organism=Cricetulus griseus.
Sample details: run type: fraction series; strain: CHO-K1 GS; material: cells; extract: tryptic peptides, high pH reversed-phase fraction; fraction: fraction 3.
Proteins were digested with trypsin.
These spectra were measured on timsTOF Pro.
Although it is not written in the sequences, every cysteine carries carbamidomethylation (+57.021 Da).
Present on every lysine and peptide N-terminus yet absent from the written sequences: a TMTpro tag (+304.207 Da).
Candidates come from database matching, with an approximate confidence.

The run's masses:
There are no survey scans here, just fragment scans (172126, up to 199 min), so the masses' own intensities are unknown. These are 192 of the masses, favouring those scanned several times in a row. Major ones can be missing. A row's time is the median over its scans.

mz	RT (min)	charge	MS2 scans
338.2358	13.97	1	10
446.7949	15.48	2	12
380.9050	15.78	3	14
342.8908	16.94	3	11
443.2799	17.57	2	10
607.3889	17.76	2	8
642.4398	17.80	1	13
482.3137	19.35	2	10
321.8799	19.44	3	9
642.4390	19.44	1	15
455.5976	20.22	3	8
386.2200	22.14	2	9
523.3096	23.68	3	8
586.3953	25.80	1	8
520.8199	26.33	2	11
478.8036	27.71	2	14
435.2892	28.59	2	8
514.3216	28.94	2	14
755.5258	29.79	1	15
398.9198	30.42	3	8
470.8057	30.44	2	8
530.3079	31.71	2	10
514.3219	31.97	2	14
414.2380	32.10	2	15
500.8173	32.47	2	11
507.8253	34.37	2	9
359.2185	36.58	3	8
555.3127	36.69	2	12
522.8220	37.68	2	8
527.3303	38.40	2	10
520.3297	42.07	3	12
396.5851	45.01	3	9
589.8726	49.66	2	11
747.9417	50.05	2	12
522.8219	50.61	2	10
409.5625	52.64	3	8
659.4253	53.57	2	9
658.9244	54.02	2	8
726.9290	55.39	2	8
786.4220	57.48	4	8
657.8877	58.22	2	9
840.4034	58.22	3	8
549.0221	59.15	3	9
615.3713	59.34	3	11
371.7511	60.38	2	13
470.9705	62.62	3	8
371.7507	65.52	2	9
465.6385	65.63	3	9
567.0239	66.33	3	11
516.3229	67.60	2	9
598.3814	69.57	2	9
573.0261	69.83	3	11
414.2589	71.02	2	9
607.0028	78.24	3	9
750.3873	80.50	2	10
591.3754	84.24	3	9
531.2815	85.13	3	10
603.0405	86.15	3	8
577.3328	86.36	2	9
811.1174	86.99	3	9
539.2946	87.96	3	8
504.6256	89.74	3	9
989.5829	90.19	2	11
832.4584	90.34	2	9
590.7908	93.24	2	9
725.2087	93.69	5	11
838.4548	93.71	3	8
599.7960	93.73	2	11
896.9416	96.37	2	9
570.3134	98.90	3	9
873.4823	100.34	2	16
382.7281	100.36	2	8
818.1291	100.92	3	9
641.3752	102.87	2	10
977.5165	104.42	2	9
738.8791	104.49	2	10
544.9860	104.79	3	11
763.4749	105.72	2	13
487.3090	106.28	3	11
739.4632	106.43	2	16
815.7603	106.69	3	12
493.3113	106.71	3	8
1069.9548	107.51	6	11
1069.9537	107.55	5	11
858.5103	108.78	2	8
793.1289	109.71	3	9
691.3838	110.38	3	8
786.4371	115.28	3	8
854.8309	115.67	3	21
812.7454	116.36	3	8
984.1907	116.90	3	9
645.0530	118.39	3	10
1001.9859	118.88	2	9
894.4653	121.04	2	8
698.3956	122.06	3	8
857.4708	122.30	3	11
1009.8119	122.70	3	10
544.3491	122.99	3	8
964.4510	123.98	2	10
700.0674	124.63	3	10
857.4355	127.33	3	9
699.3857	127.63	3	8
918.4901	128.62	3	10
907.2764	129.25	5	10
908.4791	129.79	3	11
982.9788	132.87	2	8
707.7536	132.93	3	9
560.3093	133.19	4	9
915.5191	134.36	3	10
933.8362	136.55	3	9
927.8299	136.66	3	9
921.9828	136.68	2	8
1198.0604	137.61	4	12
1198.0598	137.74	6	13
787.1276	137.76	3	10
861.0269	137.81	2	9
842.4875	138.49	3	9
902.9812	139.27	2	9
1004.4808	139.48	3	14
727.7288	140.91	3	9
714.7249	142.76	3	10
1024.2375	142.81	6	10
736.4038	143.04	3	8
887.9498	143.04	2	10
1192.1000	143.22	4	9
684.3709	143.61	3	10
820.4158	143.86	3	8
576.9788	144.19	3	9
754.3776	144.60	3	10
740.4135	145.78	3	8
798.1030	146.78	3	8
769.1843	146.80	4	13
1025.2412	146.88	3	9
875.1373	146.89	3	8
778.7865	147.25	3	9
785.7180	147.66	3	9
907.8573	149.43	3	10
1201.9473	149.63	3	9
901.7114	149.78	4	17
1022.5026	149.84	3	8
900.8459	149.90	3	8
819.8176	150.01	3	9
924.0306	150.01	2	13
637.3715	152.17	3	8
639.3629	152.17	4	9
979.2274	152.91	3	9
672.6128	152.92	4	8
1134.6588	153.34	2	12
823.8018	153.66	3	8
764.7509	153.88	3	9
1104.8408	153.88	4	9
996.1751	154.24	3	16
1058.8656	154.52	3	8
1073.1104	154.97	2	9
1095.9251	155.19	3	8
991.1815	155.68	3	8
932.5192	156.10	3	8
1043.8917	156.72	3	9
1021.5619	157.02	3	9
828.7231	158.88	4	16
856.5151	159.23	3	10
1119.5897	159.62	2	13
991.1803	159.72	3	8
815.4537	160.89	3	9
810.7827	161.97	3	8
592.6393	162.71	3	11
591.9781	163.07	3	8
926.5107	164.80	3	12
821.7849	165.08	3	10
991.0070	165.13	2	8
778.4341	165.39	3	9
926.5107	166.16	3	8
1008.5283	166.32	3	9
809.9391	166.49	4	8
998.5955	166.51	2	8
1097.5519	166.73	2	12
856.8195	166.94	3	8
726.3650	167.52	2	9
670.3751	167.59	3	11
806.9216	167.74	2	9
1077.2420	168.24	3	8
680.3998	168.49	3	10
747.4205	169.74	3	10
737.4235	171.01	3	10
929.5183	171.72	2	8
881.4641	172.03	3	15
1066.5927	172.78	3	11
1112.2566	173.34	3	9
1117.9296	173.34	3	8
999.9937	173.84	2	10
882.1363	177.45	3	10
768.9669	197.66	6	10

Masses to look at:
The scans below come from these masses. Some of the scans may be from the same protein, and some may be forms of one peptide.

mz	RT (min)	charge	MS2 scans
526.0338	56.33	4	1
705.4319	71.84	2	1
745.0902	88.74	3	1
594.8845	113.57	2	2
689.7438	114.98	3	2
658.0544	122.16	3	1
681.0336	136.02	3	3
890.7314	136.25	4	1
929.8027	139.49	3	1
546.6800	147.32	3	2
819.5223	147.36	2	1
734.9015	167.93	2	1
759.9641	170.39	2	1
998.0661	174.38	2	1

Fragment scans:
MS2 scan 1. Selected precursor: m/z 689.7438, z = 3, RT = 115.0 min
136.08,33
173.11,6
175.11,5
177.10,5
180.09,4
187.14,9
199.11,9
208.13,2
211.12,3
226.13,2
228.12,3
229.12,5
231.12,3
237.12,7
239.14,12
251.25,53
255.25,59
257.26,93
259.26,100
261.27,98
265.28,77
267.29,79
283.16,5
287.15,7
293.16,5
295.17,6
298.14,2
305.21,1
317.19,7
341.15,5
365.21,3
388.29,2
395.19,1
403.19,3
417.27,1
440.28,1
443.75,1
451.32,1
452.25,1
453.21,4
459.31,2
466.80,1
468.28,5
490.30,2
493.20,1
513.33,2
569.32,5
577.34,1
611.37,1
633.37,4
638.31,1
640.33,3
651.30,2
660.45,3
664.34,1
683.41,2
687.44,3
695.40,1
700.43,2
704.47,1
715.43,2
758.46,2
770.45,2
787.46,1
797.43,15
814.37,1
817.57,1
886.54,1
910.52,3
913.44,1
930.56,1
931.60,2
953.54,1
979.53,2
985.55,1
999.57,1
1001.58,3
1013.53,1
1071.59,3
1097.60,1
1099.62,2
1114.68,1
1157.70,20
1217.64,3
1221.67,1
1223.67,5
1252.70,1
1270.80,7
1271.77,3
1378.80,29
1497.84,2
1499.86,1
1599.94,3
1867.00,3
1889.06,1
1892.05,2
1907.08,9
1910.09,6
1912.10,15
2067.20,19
Peaks accounted for: 704.47: y3 +KPR, 817.57: y4 +L, 931.60: y5 +N, 1157.70: y7 +PE, 1270.80: y8 +I, 1599.94: y11 +TID, 468.28: b1 +Y, 569.32: b2 +T, 797.43: b4 +ID, 910.52: b5 +I, 687.44: y3-17, 440.28: a1, 2067.20: precursor, 136.08: immonium Y
Best match: YTIDIPENLKPR 0.90

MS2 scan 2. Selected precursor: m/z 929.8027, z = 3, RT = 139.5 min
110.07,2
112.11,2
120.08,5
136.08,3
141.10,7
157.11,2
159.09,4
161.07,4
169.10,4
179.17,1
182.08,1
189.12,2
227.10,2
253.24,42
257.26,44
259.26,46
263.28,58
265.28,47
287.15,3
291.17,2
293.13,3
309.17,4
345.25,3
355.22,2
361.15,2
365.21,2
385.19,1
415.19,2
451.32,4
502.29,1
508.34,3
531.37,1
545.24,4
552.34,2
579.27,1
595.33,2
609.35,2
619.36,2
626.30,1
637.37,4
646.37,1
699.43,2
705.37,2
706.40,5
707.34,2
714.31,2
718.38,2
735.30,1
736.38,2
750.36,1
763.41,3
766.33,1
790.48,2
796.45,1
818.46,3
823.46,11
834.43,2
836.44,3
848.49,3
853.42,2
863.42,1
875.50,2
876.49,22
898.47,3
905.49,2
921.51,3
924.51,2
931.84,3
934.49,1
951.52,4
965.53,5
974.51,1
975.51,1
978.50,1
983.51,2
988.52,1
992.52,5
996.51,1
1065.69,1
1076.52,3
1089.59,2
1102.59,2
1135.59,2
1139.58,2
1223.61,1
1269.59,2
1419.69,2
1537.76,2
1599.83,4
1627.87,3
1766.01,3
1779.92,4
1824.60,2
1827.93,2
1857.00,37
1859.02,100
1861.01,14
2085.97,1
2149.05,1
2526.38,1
Peaks accounted for: 451.32: y1 +K, 508.34: y2 +G, 823.46: y4 +WE, 951.52: y5 +Q, 1139.58: y7 +GM, 705.37: b4, 818.46: b5 +L, 905.49: b6 +S, 992.52: b7 +S, 934.49: y5-17, 1076.52: y17-18^2+, 974.51: b7-18, 975.51: b7-18 13C
Best match: SPESLSSPAMEDLGMQWEGK 0.90

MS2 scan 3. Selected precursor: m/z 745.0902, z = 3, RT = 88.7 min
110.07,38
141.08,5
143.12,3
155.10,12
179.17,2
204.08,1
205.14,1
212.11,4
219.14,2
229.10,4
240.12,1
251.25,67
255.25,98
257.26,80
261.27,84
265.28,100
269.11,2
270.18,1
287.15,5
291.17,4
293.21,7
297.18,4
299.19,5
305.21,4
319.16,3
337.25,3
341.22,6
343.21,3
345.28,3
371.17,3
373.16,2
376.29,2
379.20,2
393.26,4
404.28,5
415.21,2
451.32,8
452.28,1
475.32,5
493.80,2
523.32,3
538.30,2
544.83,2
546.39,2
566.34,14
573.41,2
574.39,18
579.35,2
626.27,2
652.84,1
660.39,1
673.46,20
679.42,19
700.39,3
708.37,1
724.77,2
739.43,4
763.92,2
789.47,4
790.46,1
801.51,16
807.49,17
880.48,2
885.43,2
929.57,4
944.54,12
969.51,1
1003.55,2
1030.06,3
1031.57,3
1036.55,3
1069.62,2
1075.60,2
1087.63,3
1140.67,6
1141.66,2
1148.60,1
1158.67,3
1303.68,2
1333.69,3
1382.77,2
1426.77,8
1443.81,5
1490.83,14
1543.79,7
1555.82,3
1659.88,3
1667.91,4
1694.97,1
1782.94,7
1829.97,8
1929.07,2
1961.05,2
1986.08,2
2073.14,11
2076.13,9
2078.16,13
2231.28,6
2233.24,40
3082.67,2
Peaks accounted for: 451.32: y1 +K, 566.34: y2 +D, 679.42: y3 +I, 807.49: y4 +Q, 944.54: y5 +H, 1075.60: y6 +M, 538.30: y6^2+, 652.84: y9^2+ +GTA, 1659.88: y12 +VQQ, 1829.97: y14 +AV, 404.28: b1 +V, 475.32: b2 +A, 574.39: b3 +V, 673.46: b4 +V, 801.51: b5 +Q, 929.57: b6 +Q, 1087.63: b8 +GT, 1158.67: b9 +A, 1426.77: b11 +MH, 1667.91: b13 +QI, 1782.94: b14 +D, 789.47: y4-18, 790.46: y4-17, 708.37: y10-17^2+, 1543.79: y11-17, 1069.62: b8-18, 1140.67: b9-18, 1141.66: b9-17, 376.29: a1, 546.39: a3, 270.18: int AVV, 110.07: immonium H, 305.21: intact tag
Best match: VAVVQQGTAMHQIDK 0.99

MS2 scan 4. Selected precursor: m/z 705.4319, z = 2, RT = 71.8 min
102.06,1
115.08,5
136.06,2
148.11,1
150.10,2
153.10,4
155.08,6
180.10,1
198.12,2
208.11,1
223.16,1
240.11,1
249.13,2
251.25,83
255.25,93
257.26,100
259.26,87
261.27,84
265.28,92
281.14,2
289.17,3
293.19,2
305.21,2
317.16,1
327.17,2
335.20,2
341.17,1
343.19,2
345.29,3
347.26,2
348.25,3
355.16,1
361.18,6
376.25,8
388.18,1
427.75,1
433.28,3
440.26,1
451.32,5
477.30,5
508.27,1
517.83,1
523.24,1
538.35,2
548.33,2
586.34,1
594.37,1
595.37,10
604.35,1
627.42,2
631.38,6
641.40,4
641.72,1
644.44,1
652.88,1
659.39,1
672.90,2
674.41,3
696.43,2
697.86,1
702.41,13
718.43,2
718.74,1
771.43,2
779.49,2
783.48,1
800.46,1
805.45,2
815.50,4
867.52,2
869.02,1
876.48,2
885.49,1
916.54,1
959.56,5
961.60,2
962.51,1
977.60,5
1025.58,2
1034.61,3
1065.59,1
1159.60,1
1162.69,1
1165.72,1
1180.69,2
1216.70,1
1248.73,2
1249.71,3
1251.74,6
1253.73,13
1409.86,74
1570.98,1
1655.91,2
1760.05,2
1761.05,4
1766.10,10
Peaks accounted for: 451.32: y1 +K, 538.35: y2 +S, 595.37: y3 +G, 779.49: y5 +AL, 977.60: y7 +PT, 1034.61: y8 +G, 376.25: b1 +A, 433.28: b2 +G, 631.38: b4 +PT, 702.41: b5 +A, 815.50: b6 +L, 959.56: b8 +GS, 348.25: a1, 696.43: precursor-18^2+, 1409.86: precursor, 305.21: intact tag
Best match: AGPTALGSK 0.90

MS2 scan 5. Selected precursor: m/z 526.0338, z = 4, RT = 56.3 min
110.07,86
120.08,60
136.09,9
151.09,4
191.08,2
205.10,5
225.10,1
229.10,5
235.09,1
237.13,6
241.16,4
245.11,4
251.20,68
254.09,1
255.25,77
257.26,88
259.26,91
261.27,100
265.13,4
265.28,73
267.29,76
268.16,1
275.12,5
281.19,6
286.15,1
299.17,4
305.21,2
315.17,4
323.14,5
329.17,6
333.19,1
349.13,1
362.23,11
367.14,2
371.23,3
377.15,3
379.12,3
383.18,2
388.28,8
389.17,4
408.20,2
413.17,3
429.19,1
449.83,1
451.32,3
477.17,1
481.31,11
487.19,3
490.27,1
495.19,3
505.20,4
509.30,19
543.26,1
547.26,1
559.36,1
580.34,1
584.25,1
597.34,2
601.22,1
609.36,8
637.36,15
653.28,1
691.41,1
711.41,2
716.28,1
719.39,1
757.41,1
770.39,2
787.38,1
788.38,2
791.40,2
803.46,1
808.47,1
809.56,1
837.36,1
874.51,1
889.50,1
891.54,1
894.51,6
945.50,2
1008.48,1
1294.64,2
Peaks accounted for: 451.32: y1 +K, 945.50: y5, 1294.64: y8 +PDH, 362.23: b1 +G, 509.30: b2 +F, 637.36: b3 +Q, 481.31: a2, 609.36: a3, 389.17: int HHN, 495.19: int HNDQ, 110.07: immonium H, 120.08: immonium F, 305.21: intact tag
Best match: GFQVAPDHHNDQK 0.95

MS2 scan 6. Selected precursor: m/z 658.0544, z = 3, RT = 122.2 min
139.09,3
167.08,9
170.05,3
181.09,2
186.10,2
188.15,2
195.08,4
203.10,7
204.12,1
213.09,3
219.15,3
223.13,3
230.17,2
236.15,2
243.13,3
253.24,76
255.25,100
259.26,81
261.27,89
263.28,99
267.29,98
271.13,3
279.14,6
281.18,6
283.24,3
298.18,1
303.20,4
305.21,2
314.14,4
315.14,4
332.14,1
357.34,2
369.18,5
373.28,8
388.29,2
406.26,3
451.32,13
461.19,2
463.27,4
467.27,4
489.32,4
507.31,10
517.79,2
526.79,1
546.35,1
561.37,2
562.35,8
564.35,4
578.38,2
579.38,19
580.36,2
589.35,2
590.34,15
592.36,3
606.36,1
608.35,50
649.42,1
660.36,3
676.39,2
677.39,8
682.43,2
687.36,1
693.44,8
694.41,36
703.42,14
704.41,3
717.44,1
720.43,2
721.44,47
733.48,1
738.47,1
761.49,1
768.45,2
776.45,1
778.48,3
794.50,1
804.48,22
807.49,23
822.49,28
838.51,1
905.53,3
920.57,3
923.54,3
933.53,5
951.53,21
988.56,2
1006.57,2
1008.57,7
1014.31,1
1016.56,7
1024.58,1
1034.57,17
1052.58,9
Peaks accounted for: 451.32: y1 +K, 579.38: y2 +Q, 694.41: y3 +D, 807.49: y4 +L, 920.57: y5 +I, 406.26: b1 +T, 507.31: b2 +T, 608.35: b3 +T, 721.44: b4 +L, 822.49: b5 +T, 951.53: b6 +E, 1052.58: b7 +T, 561.37: y2-18, 562.35: y2-17, 676.39: y3-18, 590.34: b3-18, 703.42: b4-18, 804.48: b5-18, 1034.57: b7-18, 580.36: a3, 693.44: a4, 794.50: a5, 1024.58: a7, 332.14: int TET
Best match: TTTLTETILDQK 0.99

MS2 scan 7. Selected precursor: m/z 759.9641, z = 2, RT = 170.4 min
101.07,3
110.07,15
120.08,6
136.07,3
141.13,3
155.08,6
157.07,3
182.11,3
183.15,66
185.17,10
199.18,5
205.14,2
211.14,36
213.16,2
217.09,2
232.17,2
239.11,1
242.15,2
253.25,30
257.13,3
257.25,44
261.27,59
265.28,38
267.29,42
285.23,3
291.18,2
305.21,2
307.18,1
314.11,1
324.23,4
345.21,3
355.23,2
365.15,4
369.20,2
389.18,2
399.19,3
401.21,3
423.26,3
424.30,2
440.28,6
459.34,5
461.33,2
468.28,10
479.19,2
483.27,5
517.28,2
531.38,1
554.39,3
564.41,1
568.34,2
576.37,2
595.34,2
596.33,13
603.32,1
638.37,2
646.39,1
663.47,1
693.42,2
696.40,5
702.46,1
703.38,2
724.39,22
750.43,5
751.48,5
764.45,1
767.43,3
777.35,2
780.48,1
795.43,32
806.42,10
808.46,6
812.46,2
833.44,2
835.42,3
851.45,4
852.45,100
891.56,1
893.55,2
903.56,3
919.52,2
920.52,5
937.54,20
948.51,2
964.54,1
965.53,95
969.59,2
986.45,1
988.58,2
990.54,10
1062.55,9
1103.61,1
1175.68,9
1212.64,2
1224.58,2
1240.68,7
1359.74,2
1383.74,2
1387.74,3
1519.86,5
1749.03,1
Peaks accounted for: 554.39: y5, 468.28: b1 +Y, 596.33: b2 +Q, 724.39: b3 +Q, 795.43: b4 +A, 852.45: b5 +G, 965.53: b6 +L, 1175.68: b8 +PL, 213.16: y2-18, 835.42: b5-17, 948.51: b6-17, 440.28: a1, 568.34: a2, 696.40: a3, 937.54: a6, 101.07: immonium Q, 136.07: immonium Y, 305.21: intact tag
Best match: YQQAGLPLIVL 0.99

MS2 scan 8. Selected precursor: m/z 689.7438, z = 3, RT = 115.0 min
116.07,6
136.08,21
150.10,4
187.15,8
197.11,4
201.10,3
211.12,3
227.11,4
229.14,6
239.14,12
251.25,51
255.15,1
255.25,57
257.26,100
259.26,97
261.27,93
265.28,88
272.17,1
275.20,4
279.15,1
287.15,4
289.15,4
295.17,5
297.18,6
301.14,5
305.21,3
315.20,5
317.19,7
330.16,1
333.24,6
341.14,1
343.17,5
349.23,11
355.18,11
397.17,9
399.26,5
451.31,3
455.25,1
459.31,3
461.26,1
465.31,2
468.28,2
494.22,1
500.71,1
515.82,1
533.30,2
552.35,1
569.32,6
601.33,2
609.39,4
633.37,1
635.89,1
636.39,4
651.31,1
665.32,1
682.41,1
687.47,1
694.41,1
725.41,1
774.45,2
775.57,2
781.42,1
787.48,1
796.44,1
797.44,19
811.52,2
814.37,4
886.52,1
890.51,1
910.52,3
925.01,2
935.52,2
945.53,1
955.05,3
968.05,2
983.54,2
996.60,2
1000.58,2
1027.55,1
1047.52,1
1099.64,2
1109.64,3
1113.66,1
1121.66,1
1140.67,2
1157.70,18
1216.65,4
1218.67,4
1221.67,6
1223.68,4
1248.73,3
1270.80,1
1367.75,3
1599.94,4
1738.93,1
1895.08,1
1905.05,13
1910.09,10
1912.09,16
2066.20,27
The same precursor as scan 1 and at about the same time. Recurring here: scan 1's b1, b2, b4, b5, y7, y8 and y11.
Peaks accounted for: 272.17: y2 +PR, 1157.70: y7, 1270.80: y8 +I, 635.89: y8^2+, 1599.94: y11 +TID, 468.28: b1 +Y, 569.32: b2 +T, 682.41: b3 +I, 797.44: b4 +D, 910.52: b5 +I, 255.15: y2-17, 1140.67: y7-17, 136.08: immonium Y, 305.21: intact tag
Best match: YTIDIPENLKPR 0.90

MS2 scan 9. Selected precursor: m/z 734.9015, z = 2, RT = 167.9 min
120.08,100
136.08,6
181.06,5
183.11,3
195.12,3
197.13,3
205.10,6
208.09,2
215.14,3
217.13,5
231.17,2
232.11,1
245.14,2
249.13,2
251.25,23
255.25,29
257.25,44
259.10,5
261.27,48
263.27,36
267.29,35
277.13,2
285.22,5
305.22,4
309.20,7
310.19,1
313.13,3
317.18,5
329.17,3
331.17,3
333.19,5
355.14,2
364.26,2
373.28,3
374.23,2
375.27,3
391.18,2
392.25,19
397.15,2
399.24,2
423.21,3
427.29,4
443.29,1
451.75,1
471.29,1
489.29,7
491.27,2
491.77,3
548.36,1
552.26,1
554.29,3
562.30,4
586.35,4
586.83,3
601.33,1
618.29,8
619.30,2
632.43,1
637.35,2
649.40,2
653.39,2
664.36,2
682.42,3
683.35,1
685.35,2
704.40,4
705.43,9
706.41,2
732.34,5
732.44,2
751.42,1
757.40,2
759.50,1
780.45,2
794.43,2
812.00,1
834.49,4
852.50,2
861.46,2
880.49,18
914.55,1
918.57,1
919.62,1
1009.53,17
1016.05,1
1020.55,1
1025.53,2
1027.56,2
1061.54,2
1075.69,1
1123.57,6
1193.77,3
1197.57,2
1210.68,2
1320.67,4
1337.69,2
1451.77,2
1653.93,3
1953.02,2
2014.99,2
Peaks accounted for: 392.25: b1 +S, 489.29: b2 +P, 586.35: b3 +P, 880.49: b5 +FF, 1009.53: b6 +E, 1123.57: b7 +N, 1337.69: b9 +LT, 215.14: y2-18, 471.29: b2-18, 1320.67: b9-17, 618.29: int PPFFE, 732.34: int PPFFEN, 120.08: immonium F
Best match: SPPFFENLTL 0.99

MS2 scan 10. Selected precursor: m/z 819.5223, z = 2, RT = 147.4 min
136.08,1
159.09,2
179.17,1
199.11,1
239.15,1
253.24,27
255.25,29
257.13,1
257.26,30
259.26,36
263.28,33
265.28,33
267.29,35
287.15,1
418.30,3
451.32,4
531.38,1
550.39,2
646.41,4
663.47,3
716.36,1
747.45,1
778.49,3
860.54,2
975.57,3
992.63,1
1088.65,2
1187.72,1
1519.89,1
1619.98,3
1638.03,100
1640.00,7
Peaks accounted for: 451.32: y1 +K, 550.39: y2 +V, 663.47: y3 +I, 778.49: y4 +D, 992.63: y6 +TI, 418.30: b1 +I, 531.38: b2 +L, 646.41: b3 +D, 747.45: b4 +T, 860.54: b5 +I, 975.57: b6 +D, 1088.65: b7 +I, 1187.72: b8 +V, 1638.03: precursor
Best match: ILDTIDIVK 0.90

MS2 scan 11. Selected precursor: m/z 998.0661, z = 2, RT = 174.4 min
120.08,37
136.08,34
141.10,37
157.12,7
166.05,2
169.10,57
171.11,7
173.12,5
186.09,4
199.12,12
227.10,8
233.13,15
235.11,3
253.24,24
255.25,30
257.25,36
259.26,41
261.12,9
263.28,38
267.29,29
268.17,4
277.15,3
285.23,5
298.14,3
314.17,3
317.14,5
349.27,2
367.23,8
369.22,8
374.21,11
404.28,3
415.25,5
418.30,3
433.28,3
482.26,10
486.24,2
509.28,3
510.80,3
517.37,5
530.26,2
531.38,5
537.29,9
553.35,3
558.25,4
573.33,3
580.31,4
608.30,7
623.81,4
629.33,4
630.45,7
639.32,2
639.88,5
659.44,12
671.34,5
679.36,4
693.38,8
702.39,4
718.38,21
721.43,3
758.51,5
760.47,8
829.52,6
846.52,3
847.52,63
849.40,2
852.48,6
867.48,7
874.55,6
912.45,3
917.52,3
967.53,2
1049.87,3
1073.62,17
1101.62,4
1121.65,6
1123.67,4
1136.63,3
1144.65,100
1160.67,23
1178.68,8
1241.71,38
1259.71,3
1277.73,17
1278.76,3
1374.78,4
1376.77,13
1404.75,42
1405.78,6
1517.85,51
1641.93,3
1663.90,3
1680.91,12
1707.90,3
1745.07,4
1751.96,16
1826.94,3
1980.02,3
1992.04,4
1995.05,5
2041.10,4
Peaks accounted for: 718.38: y7, 404.28: b1 +V, 517.37: b2 +I, 630.45: b3 +L, 758.51: b4 +Q, 1121.65: b7 +DFT, 1178.68: b8 +G, 1277.73: b9 +V, 1374.78: b10 +P, 1160.67: b8-18, 1259.71: b9-18, 120.08: immonium F
Best match: VILQDFTGVPAVVDFA 0.30

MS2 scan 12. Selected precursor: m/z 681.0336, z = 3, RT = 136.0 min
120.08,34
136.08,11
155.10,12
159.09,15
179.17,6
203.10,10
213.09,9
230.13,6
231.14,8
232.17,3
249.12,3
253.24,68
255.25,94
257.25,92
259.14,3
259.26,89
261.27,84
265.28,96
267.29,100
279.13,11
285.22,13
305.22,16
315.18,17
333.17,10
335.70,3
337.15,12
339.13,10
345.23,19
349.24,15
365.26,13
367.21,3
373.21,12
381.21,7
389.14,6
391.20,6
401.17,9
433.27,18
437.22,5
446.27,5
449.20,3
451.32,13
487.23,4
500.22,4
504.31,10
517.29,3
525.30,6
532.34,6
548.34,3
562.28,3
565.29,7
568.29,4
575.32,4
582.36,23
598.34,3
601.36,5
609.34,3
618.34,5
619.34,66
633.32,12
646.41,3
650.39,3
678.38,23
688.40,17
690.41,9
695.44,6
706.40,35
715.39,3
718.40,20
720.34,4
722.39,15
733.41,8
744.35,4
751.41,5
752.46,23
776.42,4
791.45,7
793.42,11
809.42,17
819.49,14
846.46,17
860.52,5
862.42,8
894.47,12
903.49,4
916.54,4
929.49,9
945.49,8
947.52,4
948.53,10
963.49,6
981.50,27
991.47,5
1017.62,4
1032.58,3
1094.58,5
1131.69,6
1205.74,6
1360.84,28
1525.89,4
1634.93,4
Peaks accounted for: 446.27: y4, 575.32: y5 +E, 722.39: y6 +F, 793.42: y7 +A, 894.47: y8 +T, 981.50: y9 +S, 1094.58: y10 +L, 433.27: b1 +Q, 504.31: b2 +A, 619.34: b3 +D, 718.40: b4 +V, 846.46: b5 +Q, 947.52: b6 +T, 259.14: y2-17, 963.49: y9-18, 929.49: b6-18, 690.41: a4, 120.08: immonium F
Best match: QADVQTLSTAFEAVTR 0.99

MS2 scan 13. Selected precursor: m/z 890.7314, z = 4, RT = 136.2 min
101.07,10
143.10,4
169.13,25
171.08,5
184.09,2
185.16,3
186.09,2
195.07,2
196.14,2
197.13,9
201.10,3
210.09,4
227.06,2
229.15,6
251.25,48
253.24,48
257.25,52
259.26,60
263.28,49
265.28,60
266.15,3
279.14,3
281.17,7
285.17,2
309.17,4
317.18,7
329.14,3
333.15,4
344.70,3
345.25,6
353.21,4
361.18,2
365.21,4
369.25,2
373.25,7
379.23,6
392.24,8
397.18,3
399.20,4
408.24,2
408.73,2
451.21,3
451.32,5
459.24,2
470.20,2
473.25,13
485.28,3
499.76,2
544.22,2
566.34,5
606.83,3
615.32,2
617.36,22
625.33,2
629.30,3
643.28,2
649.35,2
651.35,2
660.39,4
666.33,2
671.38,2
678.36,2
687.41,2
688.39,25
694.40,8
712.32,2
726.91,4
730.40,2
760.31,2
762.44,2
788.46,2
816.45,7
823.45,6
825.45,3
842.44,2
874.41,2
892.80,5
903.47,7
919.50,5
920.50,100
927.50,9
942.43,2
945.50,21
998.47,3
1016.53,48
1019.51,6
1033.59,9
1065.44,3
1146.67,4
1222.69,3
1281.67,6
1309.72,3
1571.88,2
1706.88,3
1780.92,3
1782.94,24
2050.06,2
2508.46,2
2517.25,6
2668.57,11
Peaks accounted for: 451.32: y1 +K, 566.34: y2 +D, 694.40: y3 +Q, 823.45: y4 +E, 920.50: y5 +P, 1033.59: y6 +L, 1146.67: y7 +L, 392.24: b1 +S, 617.36: b3 +PQ, 688.39: b4 +A, 816.45: b5 +Q, 945.50: b6 +E, 1016.53: b7 +A, 903.47: y5-17, 1281.67: b10-18, 788.46: a5, 329.14: int AQE, 101.07: immonium Q
Best match: SPQAQEAPVSIVGGQTGCTIQLLPEQDK 0.90

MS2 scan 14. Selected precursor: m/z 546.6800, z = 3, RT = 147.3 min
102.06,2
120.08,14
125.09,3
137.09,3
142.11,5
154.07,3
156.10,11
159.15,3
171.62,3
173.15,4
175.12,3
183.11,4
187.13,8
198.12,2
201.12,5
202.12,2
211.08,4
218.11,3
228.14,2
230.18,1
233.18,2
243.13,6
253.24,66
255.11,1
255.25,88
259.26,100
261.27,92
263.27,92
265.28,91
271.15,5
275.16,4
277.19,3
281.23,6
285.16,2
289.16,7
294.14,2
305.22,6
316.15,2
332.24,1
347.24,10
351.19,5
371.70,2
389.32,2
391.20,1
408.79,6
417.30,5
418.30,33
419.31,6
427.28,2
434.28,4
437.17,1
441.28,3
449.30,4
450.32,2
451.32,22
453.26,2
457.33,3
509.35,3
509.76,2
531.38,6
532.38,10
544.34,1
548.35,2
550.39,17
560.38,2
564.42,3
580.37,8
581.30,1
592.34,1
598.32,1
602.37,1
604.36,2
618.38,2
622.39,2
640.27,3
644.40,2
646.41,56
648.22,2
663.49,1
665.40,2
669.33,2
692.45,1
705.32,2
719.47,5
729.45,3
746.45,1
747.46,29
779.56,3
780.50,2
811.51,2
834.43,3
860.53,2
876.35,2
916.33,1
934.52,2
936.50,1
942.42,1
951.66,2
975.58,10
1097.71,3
Same neutral mass as scan 10, in a different charge state and at about the same time. Recurring here: scan 10's b1, b2, b3, b4, b5, b6, y1 and y2.
Peaks accounted for: 451.32: y1 +K, 550.39: y2 +V, 332.24: y3^2+ +I, 418.30: b1 +I, 531.38: b2 +L, 646.41: b3 +D, 747.46: b4 +T, 860.53: b5 +I, 975.58: b6 +D, 729.45: b4-18, 719.47: a4
Best match: ILDTIDIVK 0.99

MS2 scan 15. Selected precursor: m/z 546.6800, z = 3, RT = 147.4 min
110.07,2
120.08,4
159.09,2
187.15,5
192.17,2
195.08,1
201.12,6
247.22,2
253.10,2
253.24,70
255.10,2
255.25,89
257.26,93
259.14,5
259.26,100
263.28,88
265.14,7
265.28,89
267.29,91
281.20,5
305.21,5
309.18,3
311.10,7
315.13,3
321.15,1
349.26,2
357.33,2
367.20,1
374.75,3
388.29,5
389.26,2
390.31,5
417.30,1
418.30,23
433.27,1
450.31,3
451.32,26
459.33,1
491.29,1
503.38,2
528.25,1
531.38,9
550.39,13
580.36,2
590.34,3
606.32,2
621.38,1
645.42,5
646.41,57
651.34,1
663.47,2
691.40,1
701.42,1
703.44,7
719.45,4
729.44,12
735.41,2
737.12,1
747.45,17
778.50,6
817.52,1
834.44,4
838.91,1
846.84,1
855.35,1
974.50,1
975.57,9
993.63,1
Same precursor as scan 14 and at about the same time. The peaks in common include that scan's b1, b2, b3, b4, b6, y1 and y2.
Peaks accounted for: 451.32: y1 +K, 550.39: y2 +V, 663.47: y3 +I, 778.50: y4 +D, 418.30: b1 +I, 531.38: b2 +L, 646.41: b3 +D, 747.45: b4 +T, 975.57: b6 +ID, 729.44: b4-18, 503.38: a2, 305.21: intact tag
Best match: ILDTIDIVK 0.99

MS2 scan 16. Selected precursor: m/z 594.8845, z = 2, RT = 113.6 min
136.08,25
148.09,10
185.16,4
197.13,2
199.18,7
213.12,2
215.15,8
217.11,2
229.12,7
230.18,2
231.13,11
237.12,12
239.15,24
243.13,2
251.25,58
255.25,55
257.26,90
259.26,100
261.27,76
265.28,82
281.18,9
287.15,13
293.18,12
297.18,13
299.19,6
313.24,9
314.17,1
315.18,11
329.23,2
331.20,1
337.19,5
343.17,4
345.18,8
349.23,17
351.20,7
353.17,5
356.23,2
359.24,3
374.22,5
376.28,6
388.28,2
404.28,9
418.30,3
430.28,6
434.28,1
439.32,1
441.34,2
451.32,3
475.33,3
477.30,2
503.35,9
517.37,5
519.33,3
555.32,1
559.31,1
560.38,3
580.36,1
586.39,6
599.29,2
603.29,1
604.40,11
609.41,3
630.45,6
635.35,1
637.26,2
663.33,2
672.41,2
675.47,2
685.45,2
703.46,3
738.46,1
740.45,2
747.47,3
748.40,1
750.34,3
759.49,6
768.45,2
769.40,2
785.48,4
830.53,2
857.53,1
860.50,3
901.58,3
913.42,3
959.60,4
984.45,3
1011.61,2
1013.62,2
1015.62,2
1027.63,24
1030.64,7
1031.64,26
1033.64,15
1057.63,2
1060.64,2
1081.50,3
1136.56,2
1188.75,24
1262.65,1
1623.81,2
Peaks accounted for: 359.24: y3 +AIR, 430.28: y4 +A, 559.31: y5 +E, 672.41: y6 +L, 785.48: y7 +L, 404.28: b1 +V, 517.37: b2 +L, 630.45: b3 +L, 759.49: b4 +E, 830.53: b5 +A, 901.58: b6 +A, 768.45: y7-17
Best match: VLLEAAIR 0.90

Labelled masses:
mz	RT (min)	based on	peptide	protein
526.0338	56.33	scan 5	GFQVAPDHHNDQK	Cytoplasmic aconitate hydratase (A0A061IHU7)
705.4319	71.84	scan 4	AGPTALGSK	Map1a
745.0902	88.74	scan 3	VAVVQQGTAMHQIDK	Map1a
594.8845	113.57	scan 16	VLLEAAIR	Cytoplasmic aconitate hydratase (A0A061IHU7)
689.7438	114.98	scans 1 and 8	YTIDIPENLKPR	Cytoplasmic aconitate hydratase (A0A061IHU7)
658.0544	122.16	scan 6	TTTLTETILDQK	Map1a
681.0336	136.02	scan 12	QADVQTLSTAFEAVTR	Pitpnm1
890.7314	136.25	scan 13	SPQAQEAPVSIVGGQTGCTIQLLPEQDK	Map1a
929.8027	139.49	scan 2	SPESLSSPAMEDLGMQWEGK	Map1a
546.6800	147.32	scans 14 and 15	ILDTIDIVK	Pitpnm1
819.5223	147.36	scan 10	ILDTIDIVK	Pitpnm1
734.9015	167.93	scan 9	SPPFFENLTL	Cytoplasmic aconitate hydratase (A0A061IHU7)
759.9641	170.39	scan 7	YQQAGLPLIVL	Cytoplasmic aconitate hydratase (A0A061IHU7)
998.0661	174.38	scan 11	VILQDFTGVPAVVDFA (only a guess)	Cytoplasmic aconitate hydratase (A0A061IHU7), if the peptide is right

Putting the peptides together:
- Scans 1, 5, 7, 8, 9 and 16: 5 peptides of Cytoplasmic aconitate hydratase (H671_2g6033, A0A061IHU7). These scans cover residues 68-75, 428-440, 672-681, 786-796 and 862-873 of its 916 residues. Scan 11 may belong here too.
- Scans 2, 3, 4, 6 and 13: 5 peptides of Microtubule-associated protein 1A (Map1a, A0A9J7G8Z0). These scans cover residues 1295-1322, 1544-1563, 1596-1610, 1802-1813 and 2888-2896 of its 3015 residues.
- Scans 10, 12, 14 and 15: 2 peptides of Membrane-associated phosphatidylinositol transfer protein 1 (Pitpnm1, G3I3Z0). These scans cover residues 137-145 and 451-466 of its 1244 residues.